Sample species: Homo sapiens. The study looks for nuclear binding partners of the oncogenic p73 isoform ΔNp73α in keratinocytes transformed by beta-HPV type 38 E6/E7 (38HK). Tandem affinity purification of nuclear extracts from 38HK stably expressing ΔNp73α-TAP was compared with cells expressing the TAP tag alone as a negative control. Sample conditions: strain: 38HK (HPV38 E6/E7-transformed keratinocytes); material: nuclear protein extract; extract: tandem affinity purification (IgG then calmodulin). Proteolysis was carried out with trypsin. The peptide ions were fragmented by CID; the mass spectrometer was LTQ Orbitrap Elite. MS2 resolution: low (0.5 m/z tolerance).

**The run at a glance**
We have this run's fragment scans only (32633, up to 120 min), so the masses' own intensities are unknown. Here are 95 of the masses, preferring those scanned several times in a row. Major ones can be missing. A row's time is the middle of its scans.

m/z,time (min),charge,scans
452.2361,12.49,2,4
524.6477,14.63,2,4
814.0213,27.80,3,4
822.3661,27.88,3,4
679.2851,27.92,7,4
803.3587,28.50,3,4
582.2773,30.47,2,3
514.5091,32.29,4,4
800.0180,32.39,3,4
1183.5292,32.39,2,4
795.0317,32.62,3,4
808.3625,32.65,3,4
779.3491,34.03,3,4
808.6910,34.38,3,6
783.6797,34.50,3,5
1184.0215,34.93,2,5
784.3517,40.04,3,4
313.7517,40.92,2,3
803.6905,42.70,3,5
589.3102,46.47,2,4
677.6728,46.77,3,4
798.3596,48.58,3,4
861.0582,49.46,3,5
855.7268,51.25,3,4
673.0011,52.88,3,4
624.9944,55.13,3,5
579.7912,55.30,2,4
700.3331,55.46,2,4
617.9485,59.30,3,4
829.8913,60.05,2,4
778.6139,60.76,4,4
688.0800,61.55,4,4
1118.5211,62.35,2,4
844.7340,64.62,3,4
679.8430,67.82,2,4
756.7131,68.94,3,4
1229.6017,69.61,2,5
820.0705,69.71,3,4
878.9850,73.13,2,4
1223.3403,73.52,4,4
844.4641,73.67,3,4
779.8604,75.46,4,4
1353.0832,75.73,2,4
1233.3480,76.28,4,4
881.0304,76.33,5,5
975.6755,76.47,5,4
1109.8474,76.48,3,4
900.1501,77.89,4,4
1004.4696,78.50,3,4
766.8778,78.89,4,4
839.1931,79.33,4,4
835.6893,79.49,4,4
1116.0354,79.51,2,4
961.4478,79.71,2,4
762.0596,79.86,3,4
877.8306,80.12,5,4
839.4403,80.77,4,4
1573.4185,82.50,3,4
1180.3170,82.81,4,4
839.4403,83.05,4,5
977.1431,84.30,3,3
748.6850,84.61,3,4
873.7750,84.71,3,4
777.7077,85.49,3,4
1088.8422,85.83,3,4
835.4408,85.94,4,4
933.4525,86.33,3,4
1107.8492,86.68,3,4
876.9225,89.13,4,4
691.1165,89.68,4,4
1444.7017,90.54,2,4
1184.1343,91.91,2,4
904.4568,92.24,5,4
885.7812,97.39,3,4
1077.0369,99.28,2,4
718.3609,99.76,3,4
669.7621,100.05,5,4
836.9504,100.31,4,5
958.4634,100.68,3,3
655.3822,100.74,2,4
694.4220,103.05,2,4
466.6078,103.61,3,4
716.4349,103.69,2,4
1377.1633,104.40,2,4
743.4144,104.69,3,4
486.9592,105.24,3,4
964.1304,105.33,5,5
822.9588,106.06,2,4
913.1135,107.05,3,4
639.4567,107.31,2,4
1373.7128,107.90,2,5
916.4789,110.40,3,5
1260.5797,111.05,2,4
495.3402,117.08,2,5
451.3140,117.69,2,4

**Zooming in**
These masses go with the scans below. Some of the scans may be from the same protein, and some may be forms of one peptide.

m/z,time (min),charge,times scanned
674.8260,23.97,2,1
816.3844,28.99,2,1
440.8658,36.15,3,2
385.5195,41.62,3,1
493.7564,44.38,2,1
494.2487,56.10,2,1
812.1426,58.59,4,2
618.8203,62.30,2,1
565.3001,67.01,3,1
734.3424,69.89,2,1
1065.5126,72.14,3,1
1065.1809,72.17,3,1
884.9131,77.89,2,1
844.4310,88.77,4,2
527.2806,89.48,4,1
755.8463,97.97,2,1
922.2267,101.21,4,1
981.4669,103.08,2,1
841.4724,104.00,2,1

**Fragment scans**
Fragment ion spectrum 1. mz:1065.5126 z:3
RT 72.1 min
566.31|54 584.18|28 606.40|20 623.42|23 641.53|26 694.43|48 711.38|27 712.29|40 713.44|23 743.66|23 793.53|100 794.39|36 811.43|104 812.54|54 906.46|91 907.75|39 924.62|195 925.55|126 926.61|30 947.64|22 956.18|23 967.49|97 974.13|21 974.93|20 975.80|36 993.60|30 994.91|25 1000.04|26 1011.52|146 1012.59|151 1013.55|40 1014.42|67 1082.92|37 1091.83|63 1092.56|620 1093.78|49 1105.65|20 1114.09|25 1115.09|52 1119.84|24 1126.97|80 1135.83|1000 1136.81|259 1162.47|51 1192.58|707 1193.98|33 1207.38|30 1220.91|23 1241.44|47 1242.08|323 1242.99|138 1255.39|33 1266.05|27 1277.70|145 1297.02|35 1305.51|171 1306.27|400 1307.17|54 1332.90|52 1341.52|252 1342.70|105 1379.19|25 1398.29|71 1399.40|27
Proposed peptide: GTLQLAGAVISPSDEDSHTFTVN[Deamidated]AASGEQYK
Match confidence: 0.30
Alternatives: nothing close
Labelled peaks: 566.31 b6-H2O, 584.18 b6, 606.40 y5-H2O, 641.53 b7, 712.29 b8, 713.44 b8 isotope, 793.53 b9-H2O, 811.43 b9, 812.54 b9 isotope, 906.46 b10-H2O, 924.62 b10, 925.55 b10 isotope, 993.60 b11-H2O, 1011.52 b11, 1092.56 y20^2+, 1114.09 b22^2+, 1135.83 y21^2+, 1192.58 y22^2+, 1242.08 y23^2+, 1306.27 y25^2+, 1341.52 y26^2+, 1379.19 b28^2+, 1398.29 y27^2+

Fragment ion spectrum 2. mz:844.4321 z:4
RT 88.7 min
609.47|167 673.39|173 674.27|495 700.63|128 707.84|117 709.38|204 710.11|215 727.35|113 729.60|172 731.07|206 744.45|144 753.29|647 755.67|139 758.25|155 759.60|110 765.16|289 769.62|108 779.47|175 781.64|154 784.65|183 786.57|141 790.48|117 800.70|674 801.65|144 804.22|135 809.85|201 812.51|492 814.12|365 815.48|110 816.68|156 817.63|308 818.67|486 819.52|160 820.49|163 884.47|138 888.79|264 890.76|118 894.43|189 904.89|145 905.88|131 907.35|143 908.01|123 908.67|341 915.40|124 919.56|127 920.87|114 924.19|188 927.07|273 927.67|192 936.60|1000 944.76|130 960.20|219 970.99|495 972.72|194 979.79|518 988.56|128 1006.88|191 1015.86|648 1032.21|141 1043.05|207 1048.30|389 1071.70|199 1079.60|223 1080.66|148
Proposed peptide: EDSQSC[Carbamidomethyl]RVAALEASGTLAALYPVAFSSHLVPK
Match confidence: 0.90
Alternatives: nothing close
Labelled peaks: 609.47 b11^2+, 800.70 y15^2+, 924.19 b18^2+, 979.79 y19^2+, 1079.60 y21^2+

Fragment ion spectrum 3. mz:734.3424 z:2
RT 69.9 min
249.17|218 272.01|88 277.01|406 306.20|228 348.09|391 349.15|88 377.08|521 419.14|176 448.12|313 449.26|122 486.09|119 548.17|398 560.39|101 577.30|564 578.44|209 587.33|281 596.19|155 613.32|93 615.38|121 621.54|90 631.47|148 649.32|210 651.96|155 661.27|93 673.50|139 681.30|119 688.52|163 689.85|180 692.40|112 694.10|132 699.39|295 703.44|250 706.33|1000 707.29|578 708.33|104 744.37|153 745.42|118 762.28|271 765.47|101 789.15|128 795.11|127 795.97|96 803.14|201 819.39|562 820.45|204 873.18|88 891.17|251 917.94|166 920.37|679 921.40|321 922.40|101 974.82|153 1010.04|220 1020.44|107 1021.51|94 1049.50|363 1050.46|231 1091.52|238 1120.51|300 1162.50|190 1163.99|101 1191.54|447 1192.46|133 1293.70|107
Proposed peptide: FEAAETLEEAAMR
Match confidence: 0.99
Alternatives: nothing close
Labelled peaks: 249.17 a2, 277.01 b2, 306.20 y2, 348.09 b3, 377.08 y3, 419.14 b4, 448.12 y4, 449.26 y4 isotope, 548.17 b5, 577.30 y5, 578.44 y5 isotope, 649.32 b6, 706.33 y6, 707.29 y6 isotope, 744.37 b7-H2O, 762.28 b7, 819.39 y7, 820.45 y7 isotope, 920.37 y8, 921.40 y8 isotope, 1020.44 b9, 1049.50 y9, 1050.46 y9 isotope, 1091.52 b10, 1120.51 y10, 1162.50 b11, 1191.54 y11, 1192.46 y11 isotope, 1293.70 b12

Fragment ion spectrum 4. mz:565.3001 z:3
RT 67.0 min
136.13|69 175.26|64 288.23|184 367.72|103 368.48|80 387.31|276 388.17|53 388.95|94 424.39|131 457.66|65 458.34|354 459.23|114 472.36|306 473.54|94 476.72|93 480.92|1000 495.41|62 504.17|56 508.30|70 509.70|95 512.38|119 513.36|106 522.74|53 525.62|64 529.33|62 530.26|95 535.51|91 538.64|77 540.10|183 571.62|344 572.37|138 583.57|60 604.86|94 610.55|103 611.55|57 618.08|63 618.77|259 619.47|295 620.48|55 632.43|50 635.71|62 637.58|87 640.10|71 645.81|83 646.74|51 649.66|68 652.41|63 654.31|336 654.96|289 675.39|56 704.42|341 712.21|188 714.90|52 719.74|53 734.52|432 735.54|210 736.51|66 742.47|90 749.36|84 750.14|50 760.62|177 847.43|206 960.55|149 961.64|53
Proposed peptide: [Carbamidomethyl]-RTSSEDNLYLAVLR
Match confidence: 0.55
Alternatives: RTSSE[Carbamidomethyl]DNLYLAVLR, 0.05
Same sequence; the site is what is uncertain.
Labelled peaks, assuming the first: 136.13 imm Y, 175.26 y1, 288.23 y2, 387.31 y3, 388.17 y3 isotope, 424.39 b7^2+ or y7^2+, 458.34 y4, 459.23 y4 isotope, 480.92 b8^2+, 571.62 y5, 618.77 b10^2+, 654.31 b11^2+, 734.52 y6, 735.54 y6 isotope, 760.62 b13^2+, 847.43 b7, 960.55 b8

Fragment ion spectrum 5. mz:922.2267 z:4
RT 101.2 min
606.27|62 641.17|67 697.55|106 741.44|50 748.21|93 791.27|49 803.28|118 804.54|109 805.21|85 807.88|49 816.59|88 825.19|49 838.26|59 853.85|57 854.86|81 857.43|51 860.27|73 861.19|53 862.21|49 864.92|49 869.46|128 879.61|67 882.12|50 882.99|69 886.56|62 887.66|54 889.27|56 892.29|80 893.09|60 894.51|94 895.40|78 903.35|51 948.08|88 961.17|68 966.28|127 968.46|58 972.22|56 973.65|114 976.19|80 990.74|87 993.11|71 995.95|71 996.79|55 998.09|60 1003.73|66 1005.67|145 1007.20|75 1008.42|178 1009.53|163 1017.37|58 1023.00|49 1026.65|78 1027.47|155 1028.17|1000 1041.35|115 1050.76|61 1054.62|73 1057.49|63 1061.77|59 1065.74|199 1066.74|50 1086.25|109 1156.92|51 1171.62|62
Proposed peptide: DDDFLGGAEC[Carbamidomethyl]SLGQIVSSQVLTLPLM[Oxidation]LKPGKPAGR
Match confidence: 0.90
Alternatives: nothing close
Labelled peaks: 606.27 b5, 697.55 y13^2+ or y20-H2O^3+, 748.21 y14^2+, 791.27 b8, 804.54 y15^2+, 990.74 b19^2+

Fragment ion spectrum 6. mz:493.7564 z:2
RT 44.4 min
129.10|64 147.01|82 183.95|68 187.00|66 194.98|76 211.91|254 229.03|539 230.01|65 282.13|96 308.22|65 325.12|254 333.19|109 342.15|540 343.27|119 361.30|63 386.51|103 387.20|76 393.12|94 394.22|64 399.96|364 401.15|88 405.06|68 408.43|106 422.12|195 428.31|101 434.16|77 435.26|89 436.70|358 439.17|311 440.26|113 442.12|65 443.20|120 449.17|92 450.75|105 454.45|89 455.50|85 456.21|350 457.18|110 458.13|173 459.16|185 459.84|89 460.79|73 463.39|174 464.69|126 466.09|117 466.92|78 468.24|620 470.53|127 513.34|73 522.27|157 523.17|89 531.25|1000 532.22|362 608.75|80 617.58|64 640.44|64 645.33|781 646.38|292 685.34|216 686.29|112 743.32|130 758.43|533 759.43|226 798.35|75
Proposed peptide: NNLNPTWK
Match confidence: 0.99
Alternatives: nothing close
Labelled peaks: 129.10 y1-H2O, 147.01 y1, 229.03 b2, 325.12 b3-NH3, 333.19 y2, 342.15 b3, 434.16 y3, 436.70 y7^2+, 439.17 b4-NH3, 440.26 b4-NH3 isotope, 456.21 b4, 457.18 b4 isotope, 513.34 y4-H2O, 531.25 y4, 532.22 y4 isotope, 645.33 y5, 646.38 y5 isotope, 758.43 y6, 759.43 y6 isotope

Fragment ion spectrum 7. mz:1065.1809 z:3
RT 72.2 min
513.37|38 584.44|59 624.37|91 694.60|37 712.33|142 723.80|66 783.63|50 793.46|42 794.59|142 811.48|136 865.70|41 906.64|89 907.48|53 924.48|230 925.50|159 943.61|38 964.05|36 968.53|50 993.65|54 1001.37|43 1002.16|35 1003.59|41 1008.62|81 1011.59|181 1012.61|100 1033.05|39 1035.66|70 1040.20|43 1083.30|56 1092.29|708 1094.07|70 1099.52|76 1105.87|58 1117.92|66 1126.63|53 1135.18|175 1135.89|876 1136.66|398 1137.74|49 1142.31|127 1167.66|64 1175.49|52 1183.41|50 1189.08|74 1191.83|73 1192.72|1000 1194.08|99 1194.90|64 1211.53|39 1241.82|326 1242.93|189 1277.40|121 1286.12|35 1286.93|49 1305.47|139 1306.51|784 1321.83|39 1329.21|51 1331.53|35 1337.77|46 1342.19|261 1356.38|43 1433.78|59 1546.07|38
Proposed peptide: GTLQLAGAVISPSDEDSHTFTVNAASGEQYK
Match confidence: 0.90
Alternatives: nothing close
Labelled peaks: 513.37 b5, 624.37 y5, 712.33 b8, 793.46 b9-H2O, 794.59 b9-NH3, 811.48 b9, 906.64 b10-H2O, 924.48 b10, 925.50 b10 isotope, 993.65 b11-H2O, 1011.59 b11, 1012.61 b11 isotope, 1092.29 y20^2+, 1135.89 y21^2+, 1241.82 y23^2+, 1277.40 y24^2+ or b26-NH3^2+, 1305.47 y25^2+ or b27-H2O^2+

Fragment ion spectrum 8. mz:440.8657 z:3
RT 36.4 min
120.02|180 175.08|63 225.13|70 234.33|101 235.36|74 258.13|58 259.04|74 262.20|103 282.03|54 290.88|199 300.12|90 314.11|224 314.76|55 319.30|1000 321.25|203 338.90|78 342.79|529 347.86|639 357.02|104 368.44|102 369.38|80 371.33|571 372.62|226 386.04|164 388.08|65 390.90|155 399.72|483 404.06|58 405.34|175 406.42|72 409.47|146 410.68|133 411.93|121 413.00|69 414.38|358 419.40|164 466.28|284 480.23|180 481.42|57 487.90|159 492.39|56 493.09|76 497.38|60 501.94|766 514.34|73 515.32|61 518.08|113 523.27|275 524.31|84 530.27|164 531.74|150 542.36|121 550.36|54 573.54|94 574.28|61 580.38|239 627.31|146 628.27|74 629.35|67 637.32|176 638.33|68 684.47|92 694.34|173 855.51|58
Proposed peptide: HGGGGGGFGGGGFGSR
Match confidence: 0.99
Alternatives: nothing close
Labelled peaks: 120.02 imm F, 175.08 y1, 262.20 y2, 290.88 y6^2+, 314.11 b8^2+, 319.30 y3, 342.79 b9^2+, 347.86 y8^2+, 371.33 b10^2+, 390.90 b11-H2O^2+, 399.72 b11^2+, 419.40 b12-H2O^2+, 466.28 y4, 480.23 b7, 481.42 b7 isotope, 501.94 b13^2+, 523.27 y5, 524.31 y5 isotope, 530.27 b14^2+, 580.38 y6, 627.31 b8, 628.27 b8 isotope, 637.32 y7, 638.33 y7 isotope, 694.34 y8, 855.51 b12

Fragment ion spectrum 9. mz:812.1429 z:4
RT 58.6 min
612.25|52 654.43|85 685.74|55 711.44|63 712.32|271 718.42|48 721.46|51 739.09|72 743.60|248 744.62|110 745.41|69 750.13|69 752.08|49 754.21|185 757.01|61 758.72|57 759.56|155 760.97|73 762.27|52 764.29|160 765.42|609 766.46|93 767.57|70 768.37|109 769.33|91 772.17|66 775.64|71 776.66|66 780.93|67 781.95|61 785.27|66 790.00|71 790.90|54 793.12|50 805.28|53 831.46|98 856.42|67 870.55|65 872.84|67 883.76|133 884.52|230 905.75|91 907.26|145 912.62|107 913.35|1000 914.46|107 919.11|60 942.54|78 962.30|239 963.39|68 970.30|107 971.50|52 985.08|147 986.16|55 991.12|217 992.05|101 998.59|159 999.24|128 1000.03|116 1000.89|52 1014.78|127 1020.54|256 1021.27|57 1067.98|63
Proposed peptide: STSSFSC[Carbamidomethyl]LSRHGGGGGGFGGGGFGSRSLVGLGGTK
Match confidence: 0.90
Alternatives: nothing close
Labelled peaks: 654.43 b12^2+, 754.21 y17^2+, 768.37 b16^2+, 831.46 y9, 884.52 y20^2+, 913.35 y21^2+, 970.30 y23^2+, 998.59 y24^2+

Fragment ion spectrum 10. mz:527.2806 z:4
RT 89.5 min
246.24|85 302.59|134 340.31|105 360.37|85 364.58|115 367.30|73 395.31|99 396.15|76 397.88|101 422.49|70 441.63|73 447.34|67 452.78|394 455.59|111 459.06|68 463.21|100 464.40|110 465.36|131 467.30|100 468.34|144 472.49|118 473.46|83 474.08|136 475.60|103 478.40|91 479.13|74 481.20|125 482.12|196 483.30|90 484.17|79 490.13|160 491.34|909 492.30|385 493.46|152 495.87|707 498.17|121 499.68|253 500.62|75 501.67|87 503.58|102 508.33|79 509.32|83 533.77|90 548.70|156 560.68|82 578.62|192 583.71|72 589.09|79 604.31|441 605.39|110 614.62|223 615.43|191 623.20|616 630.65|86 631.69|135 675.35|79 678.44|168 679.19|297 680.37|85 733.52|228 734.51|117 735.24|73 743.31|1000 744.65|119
Proposed peptide: EDLARLLRDYQELMNVK
Match confidence: 0.99
Alternatives: nothing close
Labelled peaks: 246.24 y2, 360.37 y3, 367.30 y6^2+, 491.34 y4, 492.30 y4 isotope, 604.31 y5, 605.39 y5 isotope, 623.20 b10^2+, 733.52 y6, 734.51 y6 isotope

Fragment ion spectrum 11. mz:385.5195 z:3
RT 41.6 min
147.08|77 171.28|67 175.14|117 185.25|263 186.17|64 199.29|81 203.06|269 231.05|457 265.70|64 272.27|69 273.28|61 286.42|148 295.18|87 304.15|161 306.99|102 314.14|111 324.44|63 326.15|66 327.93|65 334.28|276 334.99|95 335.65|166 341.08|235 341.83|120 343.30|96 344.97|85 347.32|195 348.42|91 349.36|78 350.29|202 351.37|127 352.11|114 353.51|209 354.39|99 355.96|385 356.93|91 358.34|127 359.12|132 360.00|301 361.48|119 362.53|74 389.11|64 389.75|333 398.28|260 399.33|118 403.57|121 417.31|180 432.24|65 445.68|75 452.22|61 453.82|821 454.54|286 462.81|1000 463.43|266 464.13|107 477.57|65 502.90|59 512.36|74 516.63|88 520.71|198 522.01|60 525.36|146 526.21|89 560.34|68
Proposed peptide: DDEQHLLER
Match confidence: 0.99
Alternatives: nothing close
Labelled peaks: 175.14 y1, 203.06 a2, 231.05 b2, 265.70 y4^2+, 304.15 y2, 334.28 y5^2+, 360.00 b3, 398.28 y6^2+, 417.31 y3, 462.81 y7^2+

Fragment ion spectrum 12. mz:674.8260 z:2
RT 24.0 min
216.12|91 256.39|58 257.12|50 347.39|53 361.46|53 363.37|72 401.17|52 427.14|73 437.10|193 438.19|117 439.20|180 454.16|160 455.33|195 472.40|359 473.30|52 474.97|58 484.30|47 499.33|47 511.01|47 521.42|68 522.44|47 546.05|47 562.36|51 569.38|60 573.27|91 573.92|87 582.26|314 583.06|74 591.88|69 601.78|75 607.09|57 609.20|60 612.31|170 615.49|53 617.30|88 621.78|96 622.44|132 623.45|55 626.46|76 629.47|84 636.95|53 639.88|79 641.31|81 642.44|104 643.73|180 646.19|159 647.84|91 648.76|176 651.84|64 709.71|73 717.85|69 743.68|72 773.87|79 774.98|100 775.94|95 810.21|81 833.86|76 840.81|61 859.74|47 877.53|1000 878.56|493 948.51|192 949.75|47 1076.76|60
Proposed peptide: GQSQAPASTSASTR
Match confidence: 0.99
Alternatives: nothing close
Labelled peaks: 363.37 y3, 401.17 b4, 439.20 y9^2+, 454.16 b5-H2O, 455.33 b5-NH3, 472.40 b5, 473.30 b5 isotope, 474.97 y10^2+, 521.42 y5, 569.38 b6, 582.26 y12^2+, 622.44 y6, 877.53 y9, 878.56 y9 isotope, 948.51 y10, 1076.76 y11

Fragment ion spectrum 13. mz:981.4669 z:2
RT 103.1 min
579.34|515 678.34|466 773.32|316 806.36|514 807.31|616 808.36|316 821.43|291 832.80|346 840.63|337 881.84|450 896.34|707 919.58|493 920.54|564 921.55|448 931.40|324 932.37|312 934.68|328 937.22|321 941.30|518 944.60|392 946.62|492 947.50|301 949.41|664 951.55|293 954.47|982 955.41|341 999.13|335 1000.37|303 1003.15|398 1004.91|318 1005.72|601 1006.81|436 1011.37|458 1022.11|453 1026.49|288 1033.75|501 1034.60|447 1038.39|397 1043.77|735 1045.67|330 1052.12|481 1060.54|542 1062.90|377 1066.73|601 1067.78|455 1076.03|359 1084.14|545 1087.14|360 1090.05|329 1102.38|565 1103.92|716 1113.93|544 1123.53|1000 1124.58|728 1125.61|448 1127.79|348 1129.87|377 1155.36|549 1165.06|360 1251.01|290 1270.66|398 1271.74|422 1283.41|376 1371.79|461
Proposed peptide: SLGADFTFGFIQVMDGEK
Match confidence: 0.99
Alternatives: nothing close
Labelled peaks: 579.34 y5, 678.34 y6, 806.36 y7, 821.43 b8-H2O, 919.58 y8, 1026.49 b10-NH3, 1066.73 y9, 1067.78 y9 isotope, 1123.53 y10, 1124.58 y10 isotope, 1270.66 y11, 1371.79 y12

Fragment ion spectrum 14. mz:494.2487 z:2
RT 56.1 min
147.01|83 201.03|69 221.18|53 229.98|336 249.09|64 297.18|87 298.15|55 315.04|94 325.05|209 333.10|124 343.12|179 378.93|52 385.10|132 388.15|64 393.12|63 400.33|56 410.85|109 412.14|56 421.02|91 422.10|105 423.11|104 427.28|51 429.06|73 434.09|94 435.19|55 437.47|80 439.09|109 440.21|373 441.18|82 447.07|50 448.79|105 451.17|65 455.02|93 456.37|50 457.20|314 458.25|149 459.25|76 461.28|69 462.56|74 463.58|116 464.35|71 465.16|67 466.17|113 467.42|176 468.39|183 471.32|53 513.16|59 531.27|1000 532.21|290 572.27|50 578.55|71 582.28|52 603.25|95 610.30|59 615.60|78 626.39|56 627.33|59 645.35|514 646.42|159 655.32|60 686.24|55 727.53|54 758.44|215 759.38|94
Proposed peptide: NN[Deamidated]LNPTWK
Match confidence: 0.50
Alternatives: N[Deamidated]NLNPTWK, 0.50
Same sequence; the site is what is uncertain.
Labelled peaks, assuming the first: 147.01 y1, 229.98 b2, 325.05 b3-H2O, 333.10 y2, 343.12 b3, 434.09 y3, 437.47 y7^2+, 439.09 b4-H2O, 440.21 b4-NH3, 441.18 b4-NH3 isotope, 457.20 b4, 531.27 y4, 532.21 y4 isotope, 645.35 y5, 646.42 y5 isotope, 655.32 b6, 758.44 y6, 759.38 y6 isotope

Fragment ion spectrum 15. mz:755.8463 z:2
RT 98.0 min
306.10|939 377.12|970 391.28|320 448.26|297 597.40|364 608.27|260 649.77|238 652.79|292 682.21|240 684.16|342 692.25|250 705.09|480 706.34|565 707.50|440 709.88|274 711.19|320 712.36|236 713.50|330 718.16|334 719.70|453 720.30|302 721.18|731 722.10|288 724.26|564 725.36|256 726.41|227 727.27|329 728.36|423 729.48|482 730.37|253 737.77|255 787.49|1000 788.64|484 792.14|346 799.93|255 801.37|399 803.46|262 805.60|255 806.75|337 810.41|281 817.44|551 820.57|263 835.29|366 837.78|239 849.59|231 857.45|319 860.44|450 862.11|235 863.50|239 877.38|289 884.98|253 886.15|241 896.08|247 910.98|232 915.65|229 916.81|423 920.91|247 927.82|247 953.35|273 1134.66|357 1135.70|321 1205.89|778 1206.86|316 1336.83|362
Against scan 3, the neutral mass is about 43.01 Da heavier. The peaks in common include that scan's y2, y3, y4 and y6. Shifted by that mass: that scan's b3 to 391.28, b6 to 692.25, b7 to 805.60, b10 to 1134.66, b12 to 1336.83.
Proposed peptide: [Carbamyl]-FEAAETLEEAAMR
Match confidence: 0.90
Alternatives: nothing close
Labelled peaks: 306.10 y2, 377.12 y3, 391.28 b3, 448.26 y4, 692.25 b6, 706.34 y6, 787.49 b7-H2O, 788.64 b7-H2O isotope, 805.60 b7, 1134.66 b10, 1135.70 b10 isotope, 1336.83 b12

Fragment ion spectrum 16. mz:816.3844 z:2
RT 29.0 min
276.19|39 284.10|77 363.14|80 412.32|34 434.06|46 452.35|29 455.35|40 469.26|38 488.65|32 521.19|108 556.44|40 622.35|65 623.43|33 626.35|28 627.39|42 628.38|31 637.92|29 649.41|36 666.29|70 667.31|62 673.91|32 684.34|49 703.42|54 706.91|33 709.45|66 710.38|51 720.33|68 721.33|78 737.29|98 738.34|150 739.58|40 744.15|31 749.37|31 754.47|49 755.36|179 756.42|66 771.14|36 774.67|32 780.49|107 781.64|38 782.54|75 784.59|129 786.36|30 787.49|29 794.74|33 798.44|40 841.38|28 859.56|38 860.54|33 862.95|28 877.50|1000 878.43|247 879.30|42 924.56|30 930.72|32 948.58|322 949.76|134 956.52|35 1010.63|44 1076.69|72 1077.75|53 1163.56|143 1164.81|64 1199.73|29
Against scan 12, this peptide measures about 283.12 Da heavier. The peaks in common include scan 12's y3, y5, y6, y9, y10 and y11. Moved by the same mass: that scan's b4 to 684.34 (b7 here), b5 to 755.36 (b8 here).
Proposed peptide: GPEGQSQAPASTSASTR
Match confidence: 0.99
Alternatives: nothing close
Labelled peaks: 276.19 y2, 284.10 b3, 363.14 y3, 452.35 b5-NH3, 469.26 b5, 521.19 y5, 622.35 y6, 623.43 y6 isotope, 666.29 b7-H2O, 684.34 b7, 709.45 y7, 737.29 b8-H2O, 738.34 b8-NH3, 755.36 b8, 756.42 b8 isotope, 780.49 y8, 781.64 y8 isotope, 859.56 y9-H2O, 877.50 y9, 878.43 y9 isotope, 948.58 y10, 949.76 y10 isotope, 1010.63 b11, 1076.69 y11, 1077.75 y11 isotope, 1163.56 y12

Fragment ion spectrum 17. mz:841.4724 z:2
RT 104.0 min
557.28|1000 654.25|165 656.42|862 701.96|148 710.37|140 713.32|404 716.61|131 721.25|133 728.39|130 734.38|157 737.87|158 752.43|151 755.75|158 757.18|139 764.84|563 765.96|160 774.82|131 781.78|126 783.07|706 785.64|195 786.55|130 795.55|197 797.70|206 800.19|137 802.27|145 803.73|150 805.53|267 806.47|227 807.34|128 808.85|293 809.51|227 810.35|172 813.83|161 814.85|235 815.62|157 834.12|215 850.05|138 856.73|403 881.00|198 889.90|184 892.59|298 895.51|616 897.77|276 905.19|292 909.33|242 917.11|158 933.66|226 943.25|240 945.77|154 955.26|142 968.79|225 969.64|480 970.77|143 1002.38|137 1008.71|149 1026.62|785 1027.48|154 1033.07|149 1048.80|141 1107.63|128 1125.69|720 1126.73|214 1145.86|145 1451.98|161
Proposed peptide: EALAQTVLAEVPTQLV
Match confidence: 0.90
Alternatives: nothing close
Labelled peaks: 557.28 y5, 656.42 y6, 713.32 b7, 785.64 y7, 809.51 b8-NH3, 856.73 y8, 897.77 b9, 969.64 y9, 970.77 y9 isotope, 1026.62 b10, 1027.48 b10 isotope, 1107.63 b11-H2O, 1125.69 b11, 1126.73 b11 isotope, 1451.98 b14

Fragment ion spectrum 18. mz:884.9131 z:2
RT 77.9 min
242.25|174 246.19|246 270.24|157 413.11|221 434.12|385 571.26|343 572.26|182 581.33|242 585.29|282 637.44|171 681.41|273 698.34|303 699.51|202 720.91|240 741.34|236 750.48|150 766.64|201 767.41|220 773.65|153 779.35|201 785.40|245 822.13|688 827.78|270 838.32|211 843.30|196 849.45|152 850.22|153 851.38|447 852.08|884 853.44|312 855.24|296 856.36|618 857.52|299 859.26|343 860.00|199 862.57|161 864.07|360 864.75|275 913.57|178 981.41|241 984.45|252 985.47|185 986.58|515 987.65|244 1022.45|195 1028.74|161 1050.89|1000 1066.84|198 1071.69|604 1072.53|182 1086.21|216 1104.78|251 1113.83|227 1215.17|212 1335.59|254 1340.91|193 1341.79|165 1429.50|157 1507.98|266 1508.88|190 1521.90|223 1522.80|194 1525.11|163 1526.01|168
Proposed peptide: [Carbamidomethyl]-LVAEDLSQDC[Carbamidomethyl]FWTK
Match confidence: 0.70
Alternatives: nothing close
Labelled peaks: 242.25 a2, 270.24 b2, 434.12 y3, 581.33 y4, 585.29 b5, 698.34 b6, 741.34 y5, 750.48 y12^2+, 767.41 b7-H2O, 785.40 b7, 838.32 y6-H2O, 856.36 y6, 857.52 y6 isotope, 913.57 b8, 984.45 y7, 985.47 y7 isotope, 1071.69 y8, 1072.53 y8 isotope, 1335.59 b11

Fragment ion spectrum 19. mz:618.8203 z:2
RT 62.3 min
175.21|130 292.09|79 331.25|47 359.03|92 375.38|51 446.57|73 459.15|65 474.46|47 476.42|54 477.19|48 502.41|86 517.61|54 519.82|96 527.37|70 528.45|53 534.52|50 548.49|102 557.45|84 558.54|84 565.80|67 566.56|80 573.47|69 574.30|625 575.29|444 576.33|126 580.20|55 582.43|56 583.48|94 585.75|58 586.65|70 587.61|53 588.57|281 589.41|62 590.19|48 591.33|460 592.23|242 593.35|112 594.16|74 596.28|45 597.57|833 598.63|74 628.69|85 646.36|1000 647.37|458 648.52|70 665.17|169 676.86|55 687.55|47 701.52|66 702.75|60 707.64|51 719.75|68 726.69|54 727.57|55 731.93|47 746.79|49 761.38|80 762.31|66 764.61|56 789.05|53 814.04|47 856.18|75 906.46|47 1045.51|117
Proposed peptide: [Carbamyl]-RYLDGLTAER
Match confidence: 0.80
Alternatives: nothing close
Labelled peaks: 175.21 y1, 574.30 b4-NH3, 591.33 b4, 646.36 y6, 647.37 y6 isotope, 761.38 y7 or b6, 1045.51 b9-NH3

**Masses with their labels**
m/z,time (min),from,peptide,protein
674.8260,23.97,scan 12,GQSQAPASTSASTR,AKAP13
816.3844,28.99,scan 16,GPEGQSQAPASTSASTR,AKAP13
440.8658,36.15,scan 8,HGGGGGGFGGGGFGSR,KRT2 (or a close relative)
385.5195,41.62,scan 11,DDEQHLLER,TDRP
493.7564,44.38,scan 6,NNLNPTWK,CPNE1
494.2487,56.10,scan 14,NN[Deamidated]LNPTWK (site uncertain),CPNE1
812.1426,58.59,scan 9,STSSFSC[Carbamidomethyl]LSRHGGGGGGFGGGGFGSRSLVGLGGTK,KRT2 (or a close relative)
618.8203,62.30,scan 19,[Carbamyl]-RYLDGLTAER (uncertain),"KRT2 (or a close relative), if the peptide is right"
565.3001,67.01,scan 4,[Carbamidomethyl]-RTSSEDNLYLAVLR (uncertain),"PLEC, if the peptide is right"
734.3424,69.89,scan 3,FEAAETLEEAAMR,KLC1
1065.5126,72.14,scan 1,GTLQLAGAVISPSDEDSHTFTVN[Deamidated]AASGEQYK (only a guess),"OSBPL11, if the peptide is right"
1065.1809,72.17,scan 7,GTLQLAGAVISPSDEDSHTFTVNAASGEQYK,OSBPL11
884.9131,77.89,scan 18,[Carbamidomethyl]-LVAEDLSQDC[Carbamidomethyl]FWTK (uncertain),"DIAPH1, if the peptide is right"
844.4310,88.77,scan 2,EDSQSC[Carbamidomethyl]RVAALEASGTLAALYPVAFSSHLVPK,MMS19
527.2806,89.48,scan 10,EDLARLLRDYQELMNVK,KRT2 (or a close relative)
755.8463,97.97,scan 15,[Carbamyl]-FEAAETLEEAAMR,KLC1
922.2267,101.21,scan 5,DDDFLGGAEC[Carbamidomethyl]SLGQIVSSQVLTLPLM[Oxidation]LKPGKPAGR,CPNE1
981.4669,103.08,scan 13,SLGADFTFGFIQVMDGEK,MMS19
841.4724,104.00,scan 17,EALAQTVLAEVPTQLV,CPNE1

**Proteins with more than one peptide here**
- Scans 2 and 13: 2 peptides of MMS19 nucleotide excision repair protein homolog (MMS19, Q96T76). These scans cover residues 168-185 and 497-528 of its 1030 residues.
- Scans 5, 6, 14 and 17: 3 peptides of Copine-1 (CPNE1, Q99829). These scans cover residues 90-124, 183-190 and 495-510 of its 537 residues.
- Scans 8, 9 and 10: 3 peptides of Keratin, type II cytoskeletal 2 epidermal (KRT2, P35908). These scans cover residues 36-70 and 454-470 of its 639 residues. Scan 19 may belong here too.
- Scans 12 and 16: 2 peptides of A-kinase anchor protein 13 (AKAP13, Q12802). These scans cover residues 2756-2772 of its 2813 residues.